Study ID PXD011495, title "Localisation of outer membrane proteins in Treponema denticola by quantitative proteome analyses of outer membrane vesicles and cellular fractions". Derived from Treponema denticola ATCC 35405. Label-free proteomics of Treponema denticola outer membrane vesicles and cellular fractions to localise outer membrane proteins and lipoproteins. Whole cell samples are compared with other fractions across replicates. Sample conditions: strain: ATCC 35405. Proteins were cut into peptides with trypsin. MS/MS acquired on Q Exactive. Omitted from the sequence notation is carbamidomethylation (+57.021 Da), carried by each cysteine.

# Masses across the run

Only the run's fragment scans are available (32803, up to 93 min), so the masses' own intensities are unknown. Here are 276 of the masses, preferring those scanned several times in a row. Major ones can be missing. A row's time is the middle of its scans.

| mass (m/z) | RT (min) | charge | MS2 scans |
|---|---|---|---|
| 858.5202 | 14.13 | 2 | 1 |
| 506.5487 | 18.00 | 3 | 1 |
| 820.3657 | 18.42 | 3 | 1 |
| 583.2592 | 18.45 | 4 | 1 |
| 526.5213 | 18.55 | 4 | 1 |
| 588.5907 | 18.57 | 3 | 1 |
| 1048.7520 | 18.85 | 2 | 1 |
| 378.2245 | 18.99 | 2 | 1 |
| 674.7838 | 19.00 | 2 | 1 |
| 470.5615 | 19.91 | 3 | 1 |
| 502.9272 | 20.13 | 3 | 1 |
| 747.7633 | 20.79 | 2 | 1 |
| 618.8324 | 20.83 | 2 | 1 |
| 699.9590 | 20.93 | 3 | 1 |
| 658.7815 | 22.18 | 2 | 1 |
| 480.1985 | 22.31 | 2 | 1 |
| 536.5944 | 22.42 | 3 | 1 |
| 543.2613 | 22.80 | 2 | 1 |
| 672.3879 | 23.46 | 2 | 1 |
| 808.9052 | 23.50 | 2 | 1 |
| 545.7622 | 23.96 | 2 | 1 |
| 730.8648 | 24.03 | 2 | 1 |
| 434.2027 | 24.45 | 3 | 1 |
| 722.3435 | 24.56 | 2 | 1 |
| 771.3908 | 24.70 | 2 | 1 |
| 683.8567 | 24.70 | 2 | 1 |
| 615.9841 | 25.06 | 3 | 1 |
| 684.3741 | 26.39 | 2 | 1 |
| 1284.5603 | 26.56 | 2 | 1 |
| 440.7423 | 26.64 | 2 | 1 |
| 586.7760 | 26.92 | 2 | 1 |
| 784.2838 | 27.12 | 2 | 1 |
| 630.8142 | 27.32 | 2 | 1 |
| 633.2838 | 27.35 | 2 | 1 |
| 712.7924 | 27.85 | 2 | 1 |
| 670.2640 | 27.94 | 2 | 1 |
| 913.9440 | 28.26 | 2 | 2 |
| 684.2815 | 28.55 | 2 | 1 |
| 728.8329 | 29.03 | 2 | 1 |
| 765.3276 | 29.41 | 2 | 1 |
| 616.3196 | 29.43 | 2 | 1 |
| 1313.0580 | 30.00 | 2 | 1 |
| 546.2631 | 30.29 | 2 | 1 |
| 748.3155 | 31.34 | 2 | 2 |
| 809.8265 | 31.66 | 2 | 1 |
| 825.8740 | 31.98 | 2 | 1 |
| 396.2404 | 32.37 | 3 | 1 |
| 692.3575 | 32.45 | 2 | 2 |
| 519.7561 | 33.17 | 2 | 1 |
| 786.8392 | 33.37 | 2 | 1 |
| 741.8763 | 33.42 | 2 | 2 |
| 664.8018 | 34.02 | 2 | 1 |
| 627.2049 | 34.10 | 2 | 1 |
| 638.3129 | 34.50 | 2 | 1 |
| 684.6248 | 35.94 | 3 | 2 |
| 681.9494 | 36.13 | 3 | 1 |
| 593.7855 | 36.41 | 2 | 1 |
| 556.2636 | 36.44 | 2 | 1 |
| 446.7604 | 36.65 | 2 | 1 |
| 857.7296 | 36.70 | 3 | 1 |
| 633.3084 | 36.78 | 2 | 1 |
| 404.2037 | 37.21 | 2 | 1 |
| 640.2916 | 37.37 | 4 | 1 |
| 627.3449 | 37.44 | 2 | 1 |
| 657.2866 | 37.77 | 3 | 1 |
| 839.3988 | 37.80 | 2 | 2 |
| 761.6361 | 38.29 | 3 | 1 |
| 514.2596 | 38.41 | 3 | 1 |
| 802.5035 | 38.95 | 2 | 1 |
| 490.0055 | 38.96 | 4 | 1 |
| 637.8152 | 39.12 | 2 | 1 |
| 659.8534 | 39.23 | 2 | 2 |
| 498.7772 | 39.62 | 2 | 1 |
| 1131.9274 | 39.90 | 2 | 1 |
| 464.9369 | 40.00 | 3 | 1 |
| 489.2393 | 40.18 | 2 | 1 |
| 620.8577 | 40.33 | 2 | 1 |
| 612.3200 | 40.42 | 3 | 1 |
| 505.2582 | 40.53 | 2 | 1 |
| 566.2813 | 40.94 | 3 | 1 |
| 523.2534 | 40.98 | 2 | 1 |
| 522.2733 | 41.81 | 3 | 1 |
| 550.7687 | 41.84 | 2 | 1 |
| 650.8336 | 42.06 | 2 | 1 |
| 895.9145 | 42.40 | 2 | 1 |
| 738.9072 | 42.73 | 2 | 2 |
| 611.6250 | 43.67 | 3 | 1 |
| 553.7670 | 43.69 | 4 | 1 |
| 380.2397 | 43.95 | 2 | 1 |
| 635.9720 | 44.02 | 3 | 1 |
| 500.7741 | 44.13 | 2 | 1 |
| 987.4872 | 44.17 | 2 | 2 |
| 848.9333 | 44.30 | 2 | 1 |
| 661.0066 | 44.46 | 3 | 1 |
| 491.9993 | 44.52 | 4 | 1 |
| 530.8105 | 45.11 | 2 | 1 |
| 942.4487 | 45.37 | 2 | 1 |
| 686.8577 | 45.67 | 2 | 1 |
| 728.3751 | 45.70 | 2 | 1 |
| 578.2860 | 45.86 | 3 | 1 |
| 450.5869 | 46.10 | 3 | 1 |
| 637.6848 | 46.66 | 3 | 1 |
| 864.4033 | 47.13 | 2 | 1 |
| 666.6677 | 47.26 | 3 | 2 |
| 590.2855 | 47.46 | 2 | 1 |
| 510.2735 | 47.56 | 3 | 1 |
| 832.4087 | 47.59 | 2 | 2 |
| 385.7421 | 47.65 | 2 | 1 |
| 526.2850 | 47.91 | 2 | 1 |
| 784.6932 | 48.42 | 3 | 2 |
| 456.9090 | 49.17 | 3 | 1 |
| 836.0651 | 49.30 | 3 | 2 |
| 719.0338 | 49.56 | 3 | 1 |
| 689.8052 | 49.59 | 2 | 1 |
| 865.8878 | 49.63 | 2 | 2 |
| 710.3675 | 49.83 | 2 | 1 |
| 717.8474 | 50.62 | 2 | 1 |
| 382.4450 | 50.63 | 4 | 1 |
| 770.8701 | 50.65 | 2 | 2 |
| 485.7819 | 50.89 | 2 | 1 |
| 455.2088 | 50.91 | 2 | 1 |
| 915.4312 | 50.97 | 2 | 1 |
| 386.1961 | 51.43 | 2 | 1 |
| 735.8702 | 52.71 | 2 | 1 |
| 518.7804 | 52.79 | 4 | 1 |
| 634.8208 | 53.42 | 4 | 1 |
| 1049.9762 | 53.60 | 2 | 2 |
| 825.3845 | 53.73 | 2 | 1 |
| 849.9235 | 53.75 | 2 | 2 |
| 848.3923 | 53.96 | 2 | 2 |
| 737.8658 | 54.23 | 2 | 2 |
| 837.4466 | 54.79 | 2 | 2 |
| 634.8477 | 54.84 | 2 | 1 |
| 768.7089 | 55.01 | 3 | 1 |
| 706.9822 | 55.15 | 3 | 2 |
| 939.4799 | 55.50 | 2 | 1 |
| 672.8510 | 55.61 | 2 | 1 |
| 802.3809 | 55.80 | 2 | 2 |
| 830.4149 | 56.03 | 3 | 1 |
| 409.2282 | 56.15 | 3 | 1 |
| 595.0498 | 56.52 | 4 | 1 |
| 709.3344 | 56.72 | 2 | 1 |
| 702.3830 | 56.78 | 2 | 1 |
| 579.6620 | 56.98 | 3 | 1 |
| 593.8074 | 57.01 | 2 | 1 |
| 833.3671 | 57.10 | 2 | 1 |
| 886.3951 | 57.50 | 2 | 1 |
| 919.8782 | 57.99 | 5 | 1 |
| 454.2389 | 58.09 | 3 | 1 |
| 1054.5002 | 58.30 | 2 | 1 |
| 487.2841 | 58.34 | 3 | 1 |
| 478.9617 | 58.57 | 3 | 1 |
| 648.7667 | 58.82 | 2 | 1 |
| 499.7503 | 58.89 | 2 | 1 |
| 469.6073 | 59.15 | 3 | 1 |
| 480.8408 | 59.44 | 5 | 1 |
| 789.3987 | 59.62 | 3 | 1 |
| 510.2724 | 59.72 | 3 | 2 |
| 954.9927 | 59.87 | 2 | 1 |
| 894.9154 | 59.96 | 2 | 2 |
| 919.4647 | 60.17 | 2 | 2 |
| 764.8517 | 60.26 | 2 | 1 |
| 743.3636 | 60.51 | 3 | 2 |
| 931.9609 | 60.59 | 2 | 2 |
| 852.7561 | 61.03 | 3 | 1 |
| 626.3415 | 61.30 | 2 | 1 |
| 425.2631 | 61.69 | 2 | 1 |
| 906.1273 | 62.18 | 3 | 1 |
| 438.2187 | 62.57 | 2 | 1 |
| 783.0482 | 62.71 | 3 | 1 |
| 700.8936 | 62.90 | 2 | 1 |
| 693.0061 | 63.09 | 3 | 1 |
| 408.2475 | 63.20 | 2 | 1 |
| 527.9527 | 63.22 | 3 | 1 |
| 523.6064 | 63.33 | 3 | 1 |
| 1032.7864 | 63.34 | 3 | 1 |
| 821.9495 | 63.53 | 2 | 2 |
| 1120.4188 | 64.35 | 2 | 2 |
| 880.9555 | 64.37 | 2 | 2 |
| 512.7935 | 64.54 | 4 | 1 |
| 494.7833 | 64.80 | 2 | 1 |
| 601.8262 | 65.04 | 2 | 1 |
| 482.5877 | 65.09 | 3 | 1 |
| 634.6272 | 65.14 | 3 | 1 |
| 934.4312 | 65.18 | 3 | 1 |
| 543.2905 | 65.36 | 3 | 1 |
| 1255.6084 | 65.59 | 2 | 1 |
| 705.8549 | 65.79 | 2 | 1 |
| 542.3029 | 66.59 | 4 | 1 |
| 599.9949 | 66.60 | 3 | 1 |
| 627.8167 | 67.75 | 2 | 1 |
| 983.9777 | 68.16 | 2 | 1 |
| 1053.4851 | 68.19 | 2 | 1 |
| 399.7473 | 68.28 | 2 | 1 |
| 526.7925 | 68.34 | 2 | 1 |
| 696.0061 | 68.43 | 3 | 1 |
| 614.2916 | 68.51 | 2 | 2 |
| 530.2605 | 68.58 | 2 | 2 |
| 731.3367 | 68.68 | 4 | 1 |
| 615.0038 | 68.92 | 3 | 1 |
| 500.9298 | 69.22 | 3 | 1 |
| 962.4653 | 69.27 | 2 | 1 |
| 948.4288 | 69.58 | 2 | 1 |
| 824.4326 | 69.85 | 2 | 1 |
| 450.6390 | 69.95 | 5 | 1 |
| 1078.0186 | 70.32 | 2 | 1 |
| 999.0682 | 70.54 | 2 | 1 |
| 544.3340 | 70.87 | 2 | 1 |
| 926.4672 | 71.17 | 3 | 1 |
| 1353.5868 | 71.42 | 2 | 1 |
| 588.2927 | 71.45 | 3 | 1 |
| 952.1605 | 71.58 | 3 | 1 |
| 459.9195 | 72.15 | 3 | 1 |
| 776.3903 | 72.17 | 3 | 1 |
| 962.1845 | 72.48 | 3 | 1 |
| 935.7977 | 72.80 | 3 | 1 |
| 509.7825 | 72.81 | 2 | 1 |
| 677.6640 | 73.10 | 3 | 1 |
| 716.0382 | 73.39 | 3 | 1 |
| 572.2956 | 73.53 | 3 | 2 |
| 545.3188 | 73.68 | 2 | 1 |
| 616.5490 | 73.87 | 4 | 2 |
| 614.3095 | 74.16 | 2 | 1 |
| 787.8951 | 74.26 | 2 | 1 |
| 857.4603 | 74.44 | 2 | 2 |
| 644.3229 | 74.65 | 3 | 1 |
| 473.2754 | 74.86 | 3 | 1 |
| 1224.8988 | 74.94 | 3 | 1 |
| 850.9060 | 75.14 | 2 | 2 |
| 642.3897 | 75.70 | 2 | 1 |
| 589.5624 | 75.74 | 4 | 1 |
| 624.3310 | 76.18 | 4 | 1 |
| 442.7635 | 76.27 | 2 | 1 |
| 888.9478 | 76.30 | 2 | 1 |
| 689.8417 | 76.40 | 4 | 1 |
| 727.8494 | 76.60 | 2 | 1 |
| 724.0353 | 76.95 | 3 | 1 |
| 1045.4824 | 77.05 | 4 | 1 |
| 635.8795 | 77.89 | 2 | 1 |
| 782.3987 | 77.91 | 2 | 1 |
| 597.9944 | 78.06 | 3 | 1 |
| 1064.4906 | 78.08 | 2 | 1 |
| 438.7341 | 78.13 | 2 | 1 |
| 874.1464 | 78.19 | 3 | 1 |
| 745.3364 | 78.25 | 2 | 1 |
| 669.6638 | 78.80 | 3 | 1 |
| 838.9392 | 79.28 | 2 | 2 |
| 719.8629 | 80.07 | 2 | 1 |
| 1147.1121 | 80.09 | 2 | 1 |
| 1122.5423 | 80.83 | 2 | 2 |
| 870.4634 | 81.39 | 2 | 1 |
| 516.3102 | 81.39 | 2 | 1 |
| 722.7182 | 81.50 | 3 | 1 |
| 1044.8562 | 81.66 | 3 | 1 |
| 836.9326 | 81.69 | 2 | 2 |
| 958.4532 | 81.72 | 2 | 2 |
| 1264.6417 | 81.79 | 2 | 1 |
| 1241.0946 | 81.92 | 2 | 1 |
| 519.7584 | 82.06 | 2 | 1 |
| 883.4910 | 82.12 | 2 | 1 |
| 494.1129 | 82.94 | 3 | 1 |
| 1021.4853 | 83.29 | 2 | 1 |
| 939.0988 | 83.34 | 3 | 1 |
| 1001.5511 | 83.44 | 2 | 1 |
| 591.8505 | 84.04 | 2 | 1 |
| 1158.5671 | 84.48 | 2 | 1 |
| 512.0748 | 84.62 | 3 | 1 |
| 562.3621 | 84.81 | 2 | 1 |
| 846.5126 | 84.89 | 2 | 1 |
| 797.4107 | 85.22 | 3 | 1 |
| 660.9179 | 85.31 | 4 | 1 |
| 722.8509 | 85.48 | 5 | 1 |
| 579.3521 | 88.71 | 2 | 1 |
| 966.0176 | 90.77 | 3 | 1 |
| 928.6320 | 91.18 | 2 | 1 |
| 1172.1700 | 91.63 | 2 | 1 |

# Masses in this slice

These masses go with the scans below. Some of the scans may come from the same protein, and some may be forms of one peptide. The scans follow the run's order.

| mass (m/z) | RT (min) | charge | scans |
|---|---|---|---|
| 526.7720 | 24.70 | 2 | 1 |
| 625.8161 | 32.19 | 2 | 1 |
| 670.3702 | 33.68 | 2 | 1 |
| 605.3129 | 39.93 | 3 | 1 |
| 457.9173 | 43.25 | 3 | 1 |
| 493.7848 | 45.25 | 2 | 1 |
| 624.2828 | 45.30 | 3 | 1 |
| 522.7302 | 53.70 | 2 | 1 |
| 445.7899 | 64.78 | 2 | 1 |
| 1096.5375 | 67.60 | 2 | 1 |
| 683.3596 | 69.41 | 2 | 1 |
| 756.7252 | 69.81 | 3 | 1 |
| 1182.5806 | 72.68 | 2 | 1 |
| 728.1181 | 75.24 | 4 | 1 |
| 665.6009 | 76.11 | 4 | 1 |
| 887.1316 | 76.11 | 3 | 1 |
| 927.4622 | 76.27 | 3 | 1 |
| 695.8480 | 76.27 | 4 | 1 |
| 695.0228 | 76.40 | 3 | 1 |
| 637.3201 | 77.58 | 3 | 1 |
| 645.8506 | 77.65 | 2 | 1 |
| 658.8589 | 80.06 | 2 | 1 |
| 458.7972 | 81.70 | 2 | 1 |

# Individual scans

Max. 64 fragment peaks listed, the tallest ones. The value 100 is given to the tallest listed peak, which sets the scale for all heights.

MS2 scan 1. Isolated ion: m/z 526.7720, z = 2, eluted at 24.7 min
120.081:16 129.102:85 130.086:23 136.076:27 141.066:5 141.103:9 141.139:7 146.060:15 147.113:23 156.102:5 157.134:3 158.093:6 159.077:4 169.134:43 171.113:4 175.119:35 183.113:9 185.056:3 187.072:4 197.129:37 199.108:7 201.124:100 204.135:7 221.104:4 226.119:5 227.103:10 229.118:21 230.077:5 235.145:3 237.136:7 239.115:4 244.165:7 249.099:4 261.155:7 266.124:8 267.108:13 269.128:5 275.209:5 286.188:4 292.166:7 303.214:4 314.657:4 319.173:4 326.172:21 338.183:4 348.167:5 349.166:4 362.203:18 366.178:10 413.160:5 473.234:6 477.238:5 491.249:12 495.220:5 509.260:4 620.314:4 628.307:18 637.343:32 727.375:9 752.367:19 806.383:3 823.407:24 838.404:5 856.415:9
Best match: (+26)-VAEVHETGGK, probability 0.75
Peaks accounted for:
129.102	y1-H2O
169.134	a2
197.129	b2
147.113	y1
130.086	y1-NH3
326.172	b3
362.203	y4
628.307	y6
491.249	y5
366.178	internal EVH
727.375	y7
856.415	y8
261.155	y3
204.135	y2
473.234	y5-H2O
495.220	internal EVHE
348.167	internal EVH-H2O
838.404	y8-H2O
314.657	y6^2

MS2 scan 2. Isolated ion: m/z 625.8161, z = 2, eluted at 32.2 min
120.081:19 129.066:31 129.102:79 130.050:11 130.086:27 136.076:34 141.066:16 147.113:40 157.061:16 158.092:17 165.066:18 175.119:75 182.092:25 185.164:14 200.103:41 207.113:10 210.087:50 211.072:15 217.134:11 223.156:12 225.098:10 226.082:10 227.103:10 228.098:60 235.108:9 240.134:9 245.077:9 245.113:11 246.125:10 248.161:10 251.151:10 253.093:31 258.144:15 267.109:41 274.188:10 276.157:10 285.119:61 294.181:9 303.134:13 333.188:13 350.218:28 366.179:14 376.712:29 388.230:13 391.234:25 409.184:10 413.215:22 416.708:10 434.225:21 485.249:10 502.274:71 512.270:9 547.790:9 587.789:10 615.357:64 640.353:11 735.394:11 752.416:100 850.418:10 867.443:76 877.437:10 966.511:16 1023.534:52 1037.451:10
Best match: (ac)-NAGVDHINNVR, probability 0.85
Peaks accounted for:
752.416	y6
867.443	y7
175.119	y1
502.274	y4
615.357	y5
285.119	b3
228.098	b2
1023.534	y9
210.087	b2-H2O
267.109	b3-H2O
200.103	a2
253.093	internal DH
129.066	a1
376.712	y6^2
434.225	y7^2
158.092	y1-NH3
157.061	b1
966.511	y8
211.072	b2-NH3
366.179	b4-H2O
388.230	y3
223.156	internal HI-CO
735.394	y6-NH3
274.188	y2
850.418	y7-NH3
409.184	internal GVDH
485.249	y4-NH3
225.098	internal DH-CO
251.151	internal HI
512.270	y9^2
547.790	y10^2

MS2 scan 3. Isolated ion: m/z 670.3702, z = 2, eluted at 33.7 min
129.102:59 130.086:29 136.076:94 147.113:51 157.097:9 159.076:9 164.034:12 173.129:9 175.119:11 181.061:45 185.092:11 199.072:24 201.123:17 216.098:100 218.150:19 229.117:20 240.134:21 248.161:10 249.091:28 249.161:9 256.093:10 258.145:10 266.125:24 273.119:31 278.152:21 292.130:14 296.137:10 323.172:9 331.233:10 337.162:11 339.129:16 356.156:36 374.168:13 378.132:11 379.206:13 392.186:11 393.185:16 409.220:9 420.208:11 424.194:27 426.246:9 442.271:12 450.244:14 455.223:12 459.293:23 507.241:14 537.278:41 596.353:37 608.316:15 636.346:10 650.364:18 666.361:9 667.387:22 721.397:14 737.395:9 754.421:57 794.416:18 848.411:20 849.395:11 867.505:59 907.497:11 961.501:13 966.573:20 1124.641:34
Best match: SQGTVLSAHQLAK, probability 0.99
Peaks accounted for:
216.098	b2
867.505	y8
129.102	y1-H2O
754.421	y7
147.113	y1
596.353	y5
356.156	b4-H2O
1124.641	y11
273.119	b3
130.086	y1-NH3
424.194	internal SAHQ
199.072	b2-NH3
266.125	internal HQ
459.293	y4
667.387	y6
240.134	internal GTV-H2O
966.573	y9
218.150	y2
650.364	y6-NH3
201.123	y2-NH3
450.244	internal AHQL
379.206	internal HQL
374.168	b4
455.223	b5-H2O
337.162	internal AHQ
256.093	b3-NH3
296.137	internal SAH
258.145	internal GTV
331.233	y3
159.076	internal GT
737.395	y7-NH3
409.220	internal LSAH

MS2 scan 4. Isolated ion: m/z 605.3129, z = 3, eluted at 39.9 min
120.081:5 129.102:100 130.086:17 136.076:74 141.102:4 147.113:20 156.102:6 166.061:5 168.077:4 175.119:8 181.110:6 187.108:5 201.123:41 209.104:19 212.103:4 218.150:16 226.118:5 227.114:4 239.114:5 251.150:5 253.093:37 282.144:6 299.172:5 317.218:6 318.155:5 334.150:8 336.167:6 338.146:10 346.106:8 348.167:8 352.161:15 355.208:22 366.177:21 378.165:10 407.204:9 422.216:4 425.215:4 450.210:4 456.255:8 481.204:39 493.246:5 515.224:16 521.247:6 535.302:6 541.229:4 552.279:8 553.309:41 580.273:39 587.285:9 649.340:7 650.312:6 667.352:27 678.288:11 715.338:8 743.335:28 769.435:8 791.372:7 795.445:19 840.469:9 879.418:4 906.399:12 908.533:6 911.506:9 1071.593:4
Best match: DIHDVYYIKNPTHAK, probability 0.99
Peaks accounted for:
129.102	y1-H2O
136.076	imm(Y)
553.309	y5
201.123	a2
481.204	b4
580.273	b5
253.093	internal HD
743.335	b6
667.352	y6
355.208	y3
366.177	b3
147.113	y1
795.445	y7
209.104	internal HA
130.086	y1-NH3
515.224	internal HDVY
218.150	y2
352.161	internal HDV
906.399	b7
378.165	internal DVY
407.204	internal PTHA
552.279	a5
348.167	b3-H2O
715.338	a6
456.255	y4
649.340	y6-H2O
336.167	internal PTH
535.302	y5-H2O
181.110	internal HA-CO
908.533	y8
239.114	internal TH
251.150	internal IH
318.155	internal PTH-H2O
1071.593	y9
450.210	internal NPTH
541.229	internal DVYY
212.103	internal NP

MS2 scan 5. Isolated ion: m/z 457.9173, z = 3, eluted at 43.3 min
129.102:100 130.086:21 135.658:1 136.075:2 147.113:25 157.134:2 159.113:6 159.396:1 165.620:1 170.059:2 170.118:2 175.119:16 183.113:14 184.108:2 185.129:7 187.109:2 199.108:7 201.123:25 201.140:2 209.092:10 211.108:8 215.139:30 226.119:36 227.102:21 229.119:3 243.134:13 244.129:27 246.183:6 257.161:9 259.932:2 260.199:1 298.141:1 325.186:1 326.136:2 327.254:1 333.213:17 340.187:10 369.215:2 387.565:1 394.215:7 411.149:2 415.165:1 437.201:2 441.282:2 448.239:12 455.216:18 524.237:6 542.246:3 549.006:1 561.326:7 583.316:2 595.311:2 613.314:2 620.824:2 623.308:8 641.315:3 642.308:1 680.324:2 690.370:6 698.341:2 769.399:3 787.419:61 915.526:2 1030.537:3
Best match: IEVDKPEIDSVK, probability 0.99
Peaks accounted for:
129.102	y1-H2O
787.419	y7
215.139	a2
147.113	y1
130.086	y1-NH3
455.216	internal PEID
333.213	y3
243.134	b2
448.239	y4
340.187	internal PEI
561.326	y5
394.215	y7^2
246.183	y2
690.370	y6
542.246	internal PEIDS
769.399	y7-H2O
641.315	internal PEIDSV
1030.537	y9
613.314	b11^2
915.526	y8
620.824	y11-H2O^2

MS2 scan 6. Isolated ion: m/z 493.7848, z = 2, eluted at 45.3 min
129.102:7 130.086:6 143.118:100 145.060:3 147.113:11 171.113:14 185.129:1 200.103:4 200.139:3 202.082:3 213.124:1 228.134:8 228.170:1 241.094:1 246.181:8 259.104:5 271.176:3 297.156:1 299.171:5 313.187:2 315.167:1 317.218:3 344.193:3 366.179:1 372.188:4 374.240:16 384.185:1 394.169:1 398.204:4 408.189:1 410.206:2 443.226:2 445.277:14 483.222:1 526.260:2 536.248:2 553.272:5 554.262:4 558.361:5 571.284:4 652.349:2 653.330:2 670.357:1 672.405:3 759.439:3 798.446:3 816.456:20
Best match: GIGSNLAGAVK, probability 0.99
Peaks accounted for:
143.118	a2
816.456	y9
374.240	y4
445.277	y5
171.113	b2
147.113	y1
246.181	y2
228.134	b3
129.102	y1-H2O
130.086	y1-NH3
259.104	internal GSN
558.361	y6
299.171	internal NLA
372.188	internal IGSN
200.103	internal AGA
317.218	y3
672.405	y7
798.446	y9-H2O
759.439	y8
200.139	a3
202.082	internal SN
145.060	internal GS
653.330	b8-NH3
313.187	internal LAGA
241.094	internal GSN-H2O
185.129	internal LA
315.167	b4
228.170	y2-H2O
297.156	b4-H2O
670.357	b8

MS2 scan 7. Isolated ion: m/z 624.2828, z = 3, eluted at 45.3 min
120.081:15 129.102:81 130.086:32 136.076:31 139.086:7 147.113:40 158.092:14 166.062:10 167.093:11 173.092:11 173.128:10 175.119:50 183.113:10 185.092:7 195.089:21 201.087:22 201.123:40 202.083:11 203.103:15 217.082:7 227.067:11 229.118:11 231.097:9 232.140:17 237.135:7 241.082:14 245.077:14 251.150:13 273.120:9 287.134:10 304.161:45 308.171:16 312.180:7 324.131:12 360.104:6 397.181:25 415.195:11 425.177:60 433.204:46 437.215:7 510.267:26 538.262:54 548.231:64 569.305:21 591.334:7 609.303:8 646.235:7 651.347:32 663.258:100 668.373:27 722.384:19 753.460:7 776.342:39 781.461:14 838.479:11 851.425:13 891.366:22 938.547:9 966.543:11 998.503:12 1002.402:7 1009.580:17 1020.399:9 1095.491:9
Best match: TEGHIIAEEDLDDEER, probability 0.99
Peaks accounted for:
663.258	y5
548.231	y4
425.177	b4
538.262	b5
175.119	y1
433.204	y3
304.161	y2
201.123	internal DL-CO
776.342	y6
651.347	b6
510.267	a5
397.181	a4
891.366	y7
201.087	internal AE
195.089	internal GH
722.384	b7
308.171	internal GHI
203.103	a2
158.092	y1-NH3
245.077	internal ED
851.425	b8
251.150	internal HI
324.131	internal EGH
167.093	internal GH-CO
229.118	internal DL
415.195	y3-H2O
227.067	internal ED-H2O
173.092	internal AE-CO
287.134	y2-NH3
1095.491	b10
231.097	b2
646.235	y5-NH3
217.082	internal ED-CO
437.215	internal EGHI
1002.402	y8-H2O
360.104	internal DDE

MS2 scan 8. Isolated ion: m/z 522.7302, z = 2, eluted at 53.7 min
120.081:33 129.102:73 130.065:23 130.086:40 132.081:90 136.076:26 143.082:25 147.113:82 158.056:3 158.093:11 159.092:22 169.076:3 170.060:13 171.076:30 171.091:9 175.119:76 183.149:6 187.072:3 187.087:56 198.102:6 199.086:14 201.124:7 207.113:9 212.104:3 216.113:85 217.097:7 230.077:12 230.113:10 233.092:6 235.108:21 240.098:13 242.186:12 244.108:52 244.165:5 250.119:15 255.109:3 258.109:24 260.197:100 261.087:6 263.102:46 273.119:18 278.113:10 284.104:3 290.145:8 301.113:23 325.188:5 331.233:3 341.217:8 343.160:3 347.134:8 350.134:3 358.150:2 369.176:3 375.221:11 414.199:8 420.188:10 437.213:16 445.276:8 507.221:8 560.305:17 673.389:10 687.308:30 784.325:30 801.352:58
Best match: GWNYSFDR, probability 0.98
Peaks accounted for:
216.113	a2
175.119	y1
801.352	y6
244.108	b2
120.081	imm(F)
687.308	y5
784.325	y6-NH3
136.076	imm(Y)
159.092	imm(W)
273.119	y2-NH3
437.213	y3
158.093	y1-NH3
420.188	y3-NH3
507.221	y4-NH3
290.145	y2
350.134	internal SFD
358.150	b3

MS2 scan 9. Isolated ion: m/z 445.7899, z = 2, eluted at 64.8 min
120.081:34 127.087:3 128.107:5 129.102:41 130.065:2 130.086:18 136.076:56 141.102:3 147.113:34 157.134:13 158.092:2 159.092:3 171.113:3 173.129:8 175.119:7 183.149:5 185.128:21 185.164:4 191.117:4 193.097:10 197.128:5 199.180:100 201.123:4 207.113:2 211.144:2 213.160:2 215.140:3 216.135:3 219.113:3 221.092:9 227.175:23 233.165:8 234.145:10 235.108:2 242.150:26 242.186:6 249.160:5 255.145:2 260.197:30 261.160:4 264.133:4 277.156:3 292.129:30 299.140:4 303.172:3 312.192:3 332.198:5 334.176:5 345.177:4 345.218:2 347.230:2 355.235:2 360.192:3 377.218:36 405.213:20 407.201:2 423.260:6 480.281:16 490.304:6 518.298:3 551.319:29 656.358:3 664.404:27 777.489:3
Best match: LIIAGYLK, probability 0.99
Peaks accounted for:
199.180	a2
136.076	imm(Y)
129.102	y1-H2O
147.113	y1
292.129	internal AGY
260.197	y2
551.319	y5
664.404	y6
242.150	internal IAG
227.175	b2
185.128	internal IA
405.213	internal IAGY
130.086	y1-NH3
480.281	y4
157.134	internal IA-CO
193.097	internal GY-CO
221.092	internal GY
423.260	y3
242.186	y2-H2O
334.176	internal GYL
249.160	internal YL-CO
777.489	y7
277.156	internal YL
355.235	internal IIAG

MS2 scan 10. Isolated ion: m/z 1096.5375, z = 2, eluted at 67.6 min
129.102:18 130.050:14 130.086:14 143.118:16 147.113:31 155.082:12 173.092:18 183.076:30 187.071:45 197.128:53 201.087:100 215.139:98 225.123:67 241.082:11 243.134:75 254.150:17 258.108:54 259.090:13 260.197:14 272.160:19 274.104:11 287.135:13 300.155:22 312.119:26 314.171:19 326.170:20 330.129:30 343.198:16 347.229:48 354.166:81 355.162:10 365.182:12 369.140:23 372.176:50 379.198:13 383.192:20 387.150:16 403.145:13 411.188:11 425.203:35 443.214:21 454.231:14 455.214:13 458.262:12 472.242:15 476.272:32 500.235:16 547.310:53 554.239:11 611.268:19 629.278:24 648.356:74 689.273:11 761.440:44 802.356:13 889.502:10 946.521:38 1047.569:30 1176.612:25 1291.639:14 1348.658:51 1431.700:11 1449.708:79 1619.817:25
Best match: ELEAEGITGDETGQLTAESLK as its M+1 isotope, probability 0.99
Peaks accounted for:
201.087	internal EA
215.139	a2
354.166	b3-H2O
1449.708	y14
243.134	b2
648.356	y6
225.123	b2-H2O
258.108	internal AEG
547.310	y5
1348.658	y13
372.176	b3
347.229	y3
187.071	internal EG
761.440	y7
946.521	y9
425.203	b4-H2O
476.272	y4
147.113	y1
1047.569	y10
330.129	internal EAE
183.076	internal EA-H2O
312.119	internal EAE-H2O
1176.612	y11
1619.817	y16
629.278	b6
300.155	internal EGI
443.214	b4
611.268	b6-H2O
272.160	internal GIT
314.171	internal LEA
173.092	internal TA
129.102	y1-H2O
254.150	internal GIT-H2O
387.150	internal EAEG
343.198	internal QLT
1291.639	y12
130.086	y1-NH3
260.197	y2
403.145	internal TGDE
287.135	internal TGQ
155.082	internal TA-H2O
458.262	y4-H2O
274.104	internal TGD
1431.700	y14-H2O
889.502	y8

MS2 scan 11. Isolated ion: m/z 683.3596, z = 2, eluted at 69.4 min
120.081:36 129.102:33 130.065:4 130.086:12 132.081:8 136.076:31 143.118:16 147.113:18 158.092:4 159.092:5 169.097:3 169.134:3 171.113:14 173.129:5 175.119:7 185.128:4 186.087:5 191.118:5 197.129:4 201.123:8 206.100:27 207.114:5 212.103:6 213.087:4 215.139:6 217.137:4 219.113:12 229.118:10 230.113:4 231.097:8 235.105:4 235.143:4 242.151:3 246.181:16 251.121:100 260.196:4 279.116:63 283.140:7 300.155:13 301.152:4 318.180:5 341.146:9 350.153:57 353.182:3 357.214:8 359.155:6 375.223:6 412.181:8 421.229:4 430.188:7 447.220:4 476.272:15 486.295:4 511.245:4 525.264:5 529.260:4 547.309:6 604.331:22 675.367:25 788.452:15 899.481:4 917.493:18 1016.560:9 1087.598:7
Best match: MFAVEIAGATEVK, probability 0.99
Peaks accounted for:
251.121	a2
279.116	b2
350.153	b3
120.081	imm(F)
129.102	y1-H2O
675.367	y7
604.331	y6
917.493	y9
147.113	y1
143.118	internal AV-CO
246.181	y2
788.452	y8
476.272	y4
171.113	internal AV
300.155	internal AVE
219.113	internal FA
130.086	y1-NH3
229.118	internal VE
1016.560	y10
201.123	internal VE-CO
231.097	internal TE
357.214	y3-H2O
1087.598	y11
359.155	internal GATE
547.309	y5
375.223	y3
212.103	internal GAT-H2O
191.118	internal FA-CO
318.180	internal FAV
301.152	internal AGAT
230.113	internal GAT
213.087	internal TE-H2O
899.481	y9-H2O
185.128	internal IA
242.151	internal IAG

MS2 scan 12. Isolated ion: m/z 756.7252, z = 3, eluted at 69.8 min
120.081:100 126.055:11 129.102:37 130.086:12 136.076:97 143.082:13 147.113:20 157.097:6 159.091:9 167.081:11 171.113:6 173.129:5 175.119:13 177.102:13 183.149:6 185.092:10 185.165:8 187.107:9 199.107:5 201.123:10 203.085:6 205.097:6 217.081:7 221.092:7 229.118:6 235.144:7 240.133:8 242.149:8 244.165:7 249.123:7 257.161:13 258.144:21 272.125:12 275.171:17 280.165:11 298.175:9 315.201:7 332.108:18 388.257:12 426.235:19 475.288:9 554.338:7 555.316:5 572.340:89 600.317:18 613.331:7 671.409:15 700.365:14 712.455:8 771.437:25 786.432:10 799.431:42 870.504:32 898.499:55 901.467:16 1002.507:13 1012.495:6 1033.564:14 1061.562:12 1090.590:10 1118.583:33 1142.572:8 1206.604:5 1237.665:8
Best match: IVERDSVVYGFTDDVPSLQK as its M+1 isotope, probability 0.99
Peaks accounted for:
120.081	imm(F)
136.076	imm(Y)
572.340	y5
898.499	b8
799.431	b7
129.102	y1-H2O
1118.583	b10
870.504	a8
771.437	a7
258.144	y2-NH3
147.113	y1
426.235	internal PSLQ
332.108	internal TDD
275.171	y2
901.467	y8
671.409	y6
1033.564	a9
700.365	b6
177.102	internal GF-CO
257.161	y2-H2O
1002.507	y9
1061.562	b9
130.086	y1-NH3
388.257	y3
280.165	internal PSL-H2O
167.081	internal PS-H2O
185.092	internal PS
201.123	internal SL
786.432	y7
1090.590	a10
298.175	internal PSL
187.107	internal SV
475.288	y4
185.165	a2
242.149	internal LQ
221.092	internal YG
217.081	internal TD
249.123	internal FT
613.331	b5
205.097	internal GF
229.118	internal VE
157.097	internal PS-CO
173.129	internal SL-CO
555.316	y5-NH3
1206.604	y11

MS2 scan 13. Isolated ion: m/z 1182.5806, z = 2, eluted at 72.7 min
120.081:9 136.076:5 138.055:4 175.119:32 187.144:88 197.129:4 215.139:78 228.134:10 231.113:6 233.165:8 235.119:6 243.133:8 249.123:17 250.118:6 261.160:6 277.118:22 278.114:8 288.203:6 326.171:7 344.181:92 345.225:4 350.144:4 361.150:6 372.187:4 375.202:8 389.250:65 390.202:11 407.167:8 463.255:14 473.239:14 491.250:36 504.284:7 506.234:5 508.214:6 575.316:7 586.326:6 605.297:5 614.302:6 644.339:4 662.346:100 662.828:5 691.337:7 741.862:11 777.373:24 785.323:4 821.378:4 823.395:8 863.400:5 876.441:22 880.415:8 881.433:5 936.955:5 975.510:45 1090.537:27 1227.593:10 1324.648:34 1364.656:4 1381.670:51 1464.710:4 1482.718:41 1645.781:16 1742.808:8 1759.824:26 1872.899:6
Best match: TIEFINYTGPHDVVDSADTIR as its M+1 isotope, probability 0.99
Peaks accounted for:
662.346	y6
344.181	b3
187.144	a2
215.139	b2
389.250	y3
1381.670	y13
975.510	y9
1482.718	y14
491.250	b4
1324.648	y12
175.119	y1
1090.537	y10
1759.824	y16
777.373	y7
277.118	internal EF
876.441	y8
249.123	internal EF-CO
1645.781	y15
463.255	a4
473.239	b4-H2O
390.202	internal IEF
741.862	y14^2
228.134	internal IN
1227.593	y11
120.081	imm(F)
233.165	internal FI-CO
278.114	internal NY
375.202	internal FIN
1742.808	y16-NH3
823.395	y15^2
880.415	y16^2
243.133	internal IE
407.167	internal GPHD
575.316	y5
326.171	b3-H2O
691.337	y13^2
261.160	internal FI
614.302	y11^2
1872.899	y17
288.203	y2
586.326	b5-H2O
250.118	internal NY-CO
235.119	internal PH
881.433	b7
662.828	y12^2
605.297	y11-H2O^2
936.955	y17^2
136.076	imm(Y)
1464.710	y14-H2O
197.129	b2-H2O
350.144	internal PHD
1364.656	y13-NH3
644.339	y6-H2O

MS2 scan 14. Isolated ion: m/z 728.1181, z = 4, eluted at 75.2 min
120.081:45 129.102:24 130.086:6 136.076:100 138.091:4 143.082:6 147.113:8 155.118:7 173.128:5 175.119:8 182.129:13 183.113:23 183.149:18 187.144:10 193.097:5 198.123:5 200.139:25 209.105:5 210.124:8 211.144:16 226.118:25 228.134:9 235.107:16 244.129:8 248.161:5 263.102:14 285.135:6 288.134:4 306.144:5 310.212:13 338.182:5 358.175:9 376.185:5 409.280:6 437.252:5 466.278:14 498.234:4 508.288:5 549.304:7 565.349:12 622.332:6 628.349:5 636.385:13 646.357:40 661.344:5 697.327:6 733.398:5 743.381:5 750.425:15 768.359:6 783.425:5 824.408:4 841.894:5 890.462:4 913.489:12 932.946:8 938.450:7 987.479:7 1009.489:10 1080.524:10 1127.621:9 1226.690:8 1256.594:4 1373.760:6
Best match: AAYGYSDKDAATLAHFVTIYNAVYRK as its M+1 isotope, probability 0.90
Peaks accounted for:
136.076	imm(Y)
120.081	imm(F)
226.118	internal AAT-H2O
129.102	y1-H2O
750.425	y6
466.278	y3
636.385	y5
565.349	y4
913.489	y7
1127.621	y9
147.113	y1
932.946	b18-H2O^2
244.129	internal AAT
1226.690	y10
130.086	y1-NH3
143.082	b2
768.359	b15^2
1373.760	y11
306.144	b3
841.894	b16^2
733.398	y6-NH3
288.134	b3-H2O

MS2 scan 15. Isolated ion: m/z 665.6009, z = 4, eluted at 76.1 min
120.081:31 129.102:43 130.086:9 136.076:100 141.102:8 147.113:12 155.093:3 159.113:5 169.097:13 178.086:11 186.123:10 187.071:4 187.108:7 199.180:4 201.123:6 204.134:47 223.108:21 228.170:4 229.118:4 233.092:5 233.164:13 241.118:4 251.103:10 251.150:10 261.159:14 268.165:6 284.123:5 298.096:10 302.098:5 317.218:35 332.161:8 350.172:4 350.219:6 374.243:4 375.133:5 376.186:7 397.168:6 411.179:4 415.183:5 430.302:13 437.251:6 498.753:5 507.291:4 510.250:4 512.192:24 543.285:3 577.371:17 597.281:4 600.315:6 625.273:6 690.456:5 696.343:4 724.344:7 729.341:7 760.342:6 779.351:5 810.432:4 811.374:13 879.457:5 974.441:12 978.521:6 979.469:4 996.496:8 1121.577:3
Best match: YSVIHCVDPAVKEGLDADIFIIGK, probability 0.90
Peaks accounted for:
136.076	imm(Y)
204.134	y2
129.102	y1-H2O
317.218	y3
120.081	imm(F)
512.192	internal HCVD
223.108	a2
577.371	y5
261.159	internal IF
430.302	y4
233.164	internal IF-CO
169.097	internal PA
147.113	y1
974.441	b8
298.096	internal HC
251.103	b2
251.150	internal IH
186.123	y2-H2O
130.086	y1-NH3
332.161	b3-H2O
141.102	internal PA-CO
376.186	internal DIF
187.108	y2-NH3
350.219	internal VIH
600.315	b5
437.251	internal SVIH
201.123	internal LD-CO
760.342	b6
268.165	internal PAV
397.168	internal HCV
375.133	internal CVD
159.113	y3^2
233.092	b2-H2O
284.123	internal DPA
690.456	y6
415.183	internal EGLD
302.098	internal DAD
187.071	internal EG
411.179	internal IHC
229.118	internal LD
228.170	internal VK
374.243	internal IFI
510.250	internal VIHC
350.172	b3

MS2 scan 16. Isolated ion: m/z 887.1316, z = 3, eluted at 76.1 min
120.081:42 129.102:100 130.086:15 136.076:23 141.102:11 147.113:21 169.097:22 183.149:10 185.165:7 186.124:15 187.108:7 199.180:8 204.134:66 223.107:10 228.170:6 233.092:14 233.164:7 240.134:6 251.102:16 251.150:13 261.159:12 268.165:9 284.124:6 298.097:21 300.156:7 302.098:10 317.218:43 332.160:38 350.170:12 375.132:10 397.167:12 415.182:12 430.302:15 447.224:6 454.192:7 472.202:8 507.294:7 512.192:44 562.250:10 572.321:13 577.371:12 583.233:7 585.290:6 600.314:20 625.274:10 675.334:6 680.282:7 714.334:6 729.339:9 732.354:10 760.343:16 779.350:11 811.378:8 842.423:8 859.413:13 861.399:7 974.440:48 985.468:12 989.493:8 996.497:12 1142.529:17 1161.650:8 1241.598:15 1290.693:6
Same neutral mass as scan 15, at another charge and at about the same time. Recurring here: scan 15's b5, b6, b8, y1, y2, y3, y4 and y5.
Best match: YSVIHCVDPAVKEGLDADIFIIGK, probability 0.99
Peaks accounted for:
129.102	y1-H2O
204.134	y2
974.440	b8
512.192	internal HCVD
317.218	y3
120.081	imm(F)
332.160	b3-H2O
136.076	imm(Y)
169.097	internal PA
298.097	internal HC
147.113	y1
600.314	b5
1142.529	b10
760.343	b6
251.102	b2
1241.598	b11
186.124	y2-H2O
130.086	y1-NH3
430.302	y4
233.092	b2-H2O
572.321	y11-H2O^2
251.150	internal IH
859.413	b7
985.468	b18^2
577.371	y5
350.170	b3
261.159	internal IF
415.182	internal EGLD
397.167	internal HCV
141.102	internal PA-CO
732.354	a6
223.107	a2
375.132	internal CVD
302.098	internal DAD
268.165	internal PAV
1161.650	y11
233.164	internal IF-CO
187.108	y2-NH3
300.156	internal EGL
228.170	internal VK
284.124	internal DPA
1290.693	y12
447.224	internal ADIF

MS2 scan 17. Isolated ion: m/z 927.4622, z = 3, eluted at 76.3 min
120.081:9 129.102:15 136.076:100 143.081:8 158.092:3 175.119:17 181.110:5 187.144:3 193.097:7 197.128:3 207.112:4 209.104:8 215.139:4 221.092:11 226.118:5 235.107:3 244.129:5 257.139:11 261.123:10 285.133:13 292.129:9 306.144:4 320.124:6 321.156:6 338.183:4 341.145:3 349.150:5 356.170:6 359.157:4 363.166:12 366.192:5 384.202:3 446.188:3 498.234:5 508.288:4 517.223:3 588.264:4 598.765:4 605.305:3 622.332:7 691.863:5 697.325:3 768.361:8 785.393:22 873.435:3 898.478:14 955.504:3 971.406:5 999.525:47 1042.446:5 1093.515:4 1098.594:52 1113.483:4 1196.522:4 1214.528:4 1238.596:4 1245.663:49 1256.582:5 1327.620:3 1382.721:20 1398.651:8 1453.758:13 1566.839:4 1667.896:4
Best match: AAYGYSDKDAATLAHFVTIYNAVYR, probability 0.99
Peaks accounted for:
136.076	imm(Y)
1098.594	y9
1245.663	y10
999.525	y8
785.393	y6
1382.721	y11
175.119	y1
898.478	y7
285.133	internal HF
1453.758	y12
363.166	b4
257.139	internal HF-CO
221.092	internal YG
120.081	imm(F)
292.129	internal AYG
1398.651	b14
209.104	internal AH
143.081	b2
768.361	b15^2
622.332	y5
193.097	internal YG-CO
356.170	internal AHF
321.156	y2-NH3
971.406	b9
691.863	y11^2
244.129	internal DK
1042.446	b10
181.110	internal AH-CO
349.150	internal YNA
1196.522	b12-H2O
306.144	b3
1566.839	y13
207.112	internal AY-CO
1113.483	b11
338.183	y2
215.139	internal TL
508.288	y4
1214.528	b12
598.765	b12-H2O^2
359.157	internal DKD
1667.896	y14
446.188	internal SDKD
235.107	internal AY
187.144	internal TL-CO
197.128	internal TL-H2O
605.305	y5-NH3
384.202	internal HFV
158.092	y1-NH3
1327.620	b13

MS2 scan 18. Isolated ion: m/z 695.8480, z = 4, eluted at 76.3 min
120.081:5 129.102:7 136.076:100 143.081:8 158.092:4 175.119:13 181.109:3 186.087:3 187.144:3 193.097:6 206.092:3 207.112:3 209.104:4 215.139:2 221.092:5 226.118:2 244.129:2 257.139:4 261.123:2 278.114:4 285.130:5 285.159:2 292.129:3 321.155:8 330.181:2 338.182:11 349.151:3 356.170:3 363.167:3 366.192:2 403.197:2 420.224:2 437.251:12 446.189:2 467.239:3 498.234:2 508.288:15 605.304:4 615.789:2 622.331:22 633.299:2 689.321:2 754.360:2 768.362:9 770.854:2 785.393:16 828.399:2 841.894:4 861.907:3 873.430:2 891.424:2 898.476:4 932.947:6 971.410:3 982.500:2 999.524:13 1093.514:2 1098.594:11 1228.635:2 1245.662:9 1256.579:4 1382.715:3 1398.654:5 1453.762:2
Same neutral mass as scan 17, at another charge and at about the same time. The peaks in common include scan 17's y5, y6, y7, y8, y9, y10, y11 and y12.
Best match: AAYGYSDKDAATLAHFVTIYNAVYR, probability 0.99
Peaks accounted for:
136.076	imm(Y)
622.331	y5
785.393	y6
508.288	y4
175.119	y1
999.524	y8
437.251	y3
1098.594	y9
338.182	y2
1245.662	y10
768.362	b15^2
143.081	b2
321.155	y2-NH3
932.947	b18-H2O^2
193.097	internal YG-CO
120.081	imm(F)
221.092	internal YG
1398.654	b14
158.092	y1-NH3
898.476	y7
278.114	internal YN
605.304	y5-NH3
841.894	b16^2
209.104	internal AH
349.151	internal YNA
971.410	b9
363.167	b4
187.144	internal TL-CO
1382.715	y11
292.129	internal AYG
356.170	internal AHF
181.109	internal AH-CO
186.087	internal NA
982.500	y8-NH3
244.129	internal DK
1228.635	y10-NH3
891.424	b17^2
1453.762	y12
446.189	internal SDKD
215.139	internal TL
420.224	y3-NH3

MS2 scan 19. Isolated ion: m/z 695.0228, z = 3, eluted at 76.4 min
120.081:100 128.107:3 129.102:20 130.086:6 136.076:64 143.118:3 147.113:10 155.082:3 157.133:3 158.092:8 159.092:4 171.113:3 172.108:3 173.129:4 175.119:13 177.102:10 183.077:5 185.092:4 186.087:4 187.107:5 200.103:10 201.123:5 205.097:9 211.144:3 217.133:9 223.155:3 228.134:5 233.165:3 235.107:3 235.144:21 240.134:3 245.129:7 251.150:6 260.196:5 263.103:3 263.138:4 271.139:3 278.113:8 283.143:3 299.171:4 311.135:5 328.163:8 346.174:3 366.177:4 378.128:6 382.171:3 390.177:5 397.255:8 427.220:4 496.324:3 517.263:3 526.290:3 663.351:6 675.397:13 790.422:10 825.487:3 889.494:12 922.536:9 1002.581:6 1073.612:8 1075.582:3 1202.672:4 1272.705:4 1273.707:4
Best match: YVGGYFPFTEPSIEVHIK, probability 0.90
Peaks accounted for:
120.081	imm(F)
136.076	imm(Y)
235.144	a2
129.102	y1-H2O
147.113	y1
922.536	y8
328.163	internal PFT-H2O
278.113	internal GGY
397.255	y3
245.129	b2-H2O
130.086	y1-NH3
251.150	internal HI
260.196	y2
201.123	internal SI
427.220	internal EPSI
263.138	b2
173.129	internal SI-CO
366.177	internal EVH
185.092	internal PS
825.487	y7
496.324	y4
223.155	internal HI-CO
526.290	y9^2
346.174	internal PFT

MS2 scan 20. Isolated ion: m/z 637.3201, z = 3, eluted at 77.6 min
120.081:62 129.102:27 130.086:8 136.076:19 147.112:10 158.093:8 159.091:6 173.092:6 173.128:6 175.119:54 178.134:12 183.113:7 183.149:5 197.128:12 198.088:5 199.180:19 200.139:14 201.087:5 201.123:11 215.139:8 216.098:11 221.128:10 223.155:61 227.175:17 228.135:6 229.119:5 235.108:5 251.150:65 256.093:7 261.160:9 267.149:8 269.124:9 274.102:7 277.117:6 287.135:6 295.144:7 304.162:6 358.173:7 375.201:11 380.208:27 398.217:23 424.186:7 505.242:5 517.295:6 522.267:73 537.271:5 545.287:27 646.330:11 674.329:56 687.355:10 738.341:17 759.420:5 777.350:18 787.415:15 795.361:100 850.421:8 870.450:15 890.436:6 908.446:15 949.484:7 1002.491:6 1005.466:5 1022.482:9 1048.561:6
Best match: HIFFELTNIGTDFAER, probability 0.99
Peaks accounted for:
795.361	y7
522.267	y4
251.150	b2
120.081	imm(F)
223.155	a2
674.329	b5
175.119	y1
545.287	b4
380.208	b3-H2O
398.217	b3
777.350	y7-H2O
738.341	y6
787.415	b6
908.446	y8
870.450	b7-H2O
200.139	internal NI-CO
197.128	internal LT-H2O
646.330	a5
375.201	y3
216.098	internal TN
1022.482	y9
261.160	internal IF
158.093	y1-NH3
215.139	internal LT
267.149	internal FF-CO
295.144	internal FF
358.173	y3-NH3
274.102	internal GTD
256.093	internal GTD-H2O
424.186	internal FFE
277.117	internal FE
304.162	y2
173.092	internal AE-CO
287.135	y2-NH3
228.135	internal NI
517.295	a4
890.436	y8-H2O
505.242	y4-NH3
201.087	internal AE
759.420	a6
198.088	internal TN-H2O
1005.466	y9-NH3
537.271	internal IFFE

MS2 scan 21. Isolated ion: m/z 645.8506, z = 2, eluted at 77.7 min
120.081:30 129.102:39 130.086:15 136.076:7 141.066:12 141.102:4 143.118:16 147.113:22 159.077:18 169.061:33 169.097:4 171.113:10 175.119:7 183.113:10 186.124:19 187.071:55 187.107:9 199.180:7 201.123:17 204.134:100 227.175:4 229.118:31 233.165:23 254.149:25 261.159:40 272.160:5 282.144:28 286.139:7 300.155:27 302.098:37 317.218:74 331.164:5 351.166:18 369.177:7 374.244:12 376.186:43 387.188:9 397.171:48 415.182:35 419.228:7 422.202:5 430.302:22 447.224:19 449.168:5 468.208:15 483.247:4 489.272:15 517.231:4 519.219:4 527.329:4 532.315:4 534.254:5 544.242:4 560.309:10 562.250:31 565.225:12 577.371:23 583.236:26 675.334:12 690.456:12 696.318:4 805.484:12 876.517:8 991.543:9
Compared with scan 16, the neutral mass is about 1368.69 Da lighter. The peaks in common include scan 16's y1, y2, y3, y4 and y5.
Best match: EGLDADIFIIGK, probability 0.99
Peaks accounted for:
204.134	y2
317.218	y3
187.071	b2
397.171	b4-H2O
376.186	internal DIF
261.159	internal IF
129.102	y1-H2O
302.098	internal DAD
415.182	b4
169.061	b2-H2O
229.118	internal LD
120.081	imm(F)
282.144	b3-H2O
300.155	b3
583.236	b6-H2O
233.165	internal IF-CO
577.371	y5
430.302	y4
147.113	y1
186.124	y2-H2O
447.224	internal ADIF
159.077	a2
201.123	internal LD-CO
143.118	internal GL-CO
130.086	y1-NH3
468.208	b5-H2O
489.272	internal DIFI
374.244	internal IFI
805.484	y7
690.456	y6
171.113	internal GL
387.188	a4
991.543	y9
187.107	y2-NH3
876.517	y8
286.139	internal GLD
199.180	internal II-CO
272.160	a3
227.175	internal II
696.318	b7-H2O

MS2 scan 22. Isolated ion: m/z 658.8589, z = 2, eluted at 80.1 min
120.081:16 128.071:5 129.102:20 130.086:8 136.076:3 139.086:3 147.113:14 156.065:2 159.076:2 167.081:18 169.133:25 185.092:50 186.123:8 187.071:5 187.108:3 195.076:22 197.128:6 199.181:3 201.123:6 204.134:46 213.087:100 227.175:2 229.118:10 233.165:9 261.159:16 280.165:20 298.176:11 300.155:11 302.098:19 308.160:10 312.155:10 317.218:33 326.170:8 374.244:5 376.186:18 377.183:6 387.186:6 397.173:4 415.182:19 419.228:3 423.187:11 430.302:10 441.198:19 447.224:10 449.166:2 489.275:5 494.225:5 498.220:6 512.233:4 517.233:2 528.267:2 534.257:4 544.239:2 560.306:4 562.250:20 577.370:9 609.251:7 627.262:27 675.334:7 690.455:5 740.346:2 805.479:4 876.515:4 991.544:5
Relative to scan 21, the neutral mass is about 26.02 Da heavier. Recurring here: scan 21's y2, y3, y4, y5, y6, y7, y8 and y9. Shifted by that mass: scan 21's b2 to 213.087, b3 to 326.170, b4 to 441.198.
Best match: (+26)-EGLDADIFIIGK, probability 0.85
Peaks accounted for:
213.087	b2
185.092	a2
204.134	y2
317.218	y3
627.262	b6
195.076	b2-H2O
129.102	y1-H2O
302.098	internal DAD
415.182	internal LDAD
441.198	b4
376.186	internal DIF
261.159	internal IF
120.081	imm(F)
147.113	y1
423.187	b4-H2O
300.155	internal LDA
298.176	a3
430.302	y4
308.160	b3-H2O
229.118	internal LD
447.224	internal ADIF
233.165	internal IF-CO
577.370	y5
130.086	y1-NH3
186.123	y2-H2O
326.170	b3
609.251	b6-H2O
201.123	internal LD-CO
494.225	b5-H2O
374.244	internal IFI
991.544	y9
187.071	internal DA
128.071	a1
690.455	y6
876.515	y8
805.479	y7
512.233	b5
199.181	internal II-CO
187.108	y2-NH3
740.346	b7
159.076	internal DA-CO
227.175	internal II
156.065	b1

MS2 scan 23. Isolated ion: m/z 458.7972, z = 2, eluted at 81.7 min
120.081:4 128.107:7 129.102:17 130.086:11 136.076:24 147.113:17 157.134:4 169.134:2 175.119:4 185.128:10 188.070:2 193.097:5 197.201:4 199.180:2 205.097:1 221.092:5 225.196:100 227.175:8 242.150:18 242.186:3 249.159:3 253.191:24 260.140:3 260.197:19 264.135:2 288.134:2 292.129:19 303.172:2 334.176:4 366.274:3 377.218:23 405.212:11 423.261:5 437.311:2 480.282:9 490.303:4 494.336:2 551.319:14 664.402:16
Against scan 9, this peptide measures about 26.01 Da heavier. Shared peaks include scan 9's y1, y2, y3, y4, y5 and y6. Shifted by that mass: that scan's b2 to 253.191.
Best match: (+26)-LIIAGYLK, probability 0.85
Peaks accounted for:
225.196	a2
136.076	imm(Y)
253.191	b2
260.197	y2
292.129	internal AGY
242.150	internal IAG
147.113	y1
129.102	y1-H2O
664.402	y6
551.319	y5
405.212	internal IAGY
130.086	y1-NH3
185.128	internal IA
480.282	y4
227.175	internal II
423.261	y3
221.092	internal GY
193.097	internal GY-CO
157.134	internal IA-CO
334.176	internal GYL
242.186	y2-H2O
366.274	b3
199.180	internal II-CO
437.311	b4
494.336	b5

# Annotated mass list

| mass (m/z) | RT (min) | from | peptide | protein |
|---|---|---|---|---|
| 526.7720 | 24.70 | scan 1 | (+26)-VAEVHETGGK (uncertain) | pheS, if the peptide is right |
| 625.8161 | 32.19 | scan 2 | (ac)-NAGVDHINNVR | Antigen, putative (Q73J77) |
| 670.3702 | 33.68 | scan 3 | SQGTVLSAHQLAK | pheS |
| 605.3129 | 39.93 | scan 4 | DIHDVYYIKNPTHAK | pheS |
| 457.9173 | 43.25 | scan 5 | IEVDKPEIDSVK | Antigen, putative (Q73J77) |
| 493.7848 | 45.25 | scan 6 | GIGSNLAGAVK | Antigen, putative (Q73J77) |
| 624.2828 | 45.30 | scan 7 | TEGHIIAEEDLDDEER | pheS |
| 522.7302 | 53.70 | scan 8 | GWNYSFDR | pheS |
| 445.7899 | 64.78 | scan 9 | LIIAGYLK | Antigen, putative (Q73J77) |
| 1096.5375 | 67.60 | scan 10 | ELEAEGITGDETGQLTAESLK as its M+1 isotope | pheS |
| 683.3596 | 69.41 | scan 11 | MFAVEIAGATEVK | pheS |
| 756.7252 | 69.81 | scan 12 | IVERDSVVYGFTDDVPSLQK as its M+1 isotope | pheS |
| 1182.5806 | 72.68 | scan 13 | TIEFINYTGPHDVVDSADTIR as its M+1 isotope | Antigen, putative (Q73J77) |
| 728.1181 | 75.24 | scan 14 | AAYGYSDKDAATLAHFVTIYNAVYRK as its M+1 isotope | Antigen, putative (Q73J77) |
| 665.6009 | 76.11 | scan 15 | YSVIHCVDPAVKEGLDADIFIIGK | Antigen, putative (Q73J77) |
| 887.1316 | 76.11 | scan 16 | YSVIHCVDPAVKEGLDADIFIIGK | Antigen, putative (Q73J77) |
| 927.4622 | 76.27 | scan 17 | AAYGYSDKDAATLAHFVTIYNAVYR | Antigen, putative (Q73J77) |
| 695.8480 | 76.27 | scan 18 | AAYGYSDKDAATLAHFVTIYNAVYR | Antigen, putative (Q73J77) |
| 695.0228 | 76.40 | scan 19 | YVGGYFPFTEPSIEVHIK | pheS |
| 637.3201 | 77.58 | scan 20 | HIFFELTNIGTDFAER | pheS |
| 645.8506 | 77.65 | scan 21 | EGLDADIFIIGK | Antigen, putative (Q73J77) |
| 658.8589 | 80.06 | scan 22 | (+26)-EGLDADIFIIGK | Antigen, putative (Q73J77) |
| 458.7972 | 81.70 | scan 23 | (+26)-LIIAGYLK | Antigen, putative (Q73J77) |

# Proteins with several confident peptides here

- Scans 2, 5, 6, 9, 13, 14, 15, 16, 17, 18, 21, 22 and 23: 9 peptides of Antigen, putative (TDE_2699, Q73J77). These scans cover residues 21-32, 35-66 and 76-144 of its 555 residues.
- Scans 3, 4, 7, 8, 10, 11, 12, 19 and 20: 9 peptides of phenylalanine--tRNA ligase (pheS, Q73RH9). These scans cover residues 64-79, 157-172, 191-231, 304-318, 342-349, 359-371 and 421-451 of its 515 residues. Scan 1 may belong here too.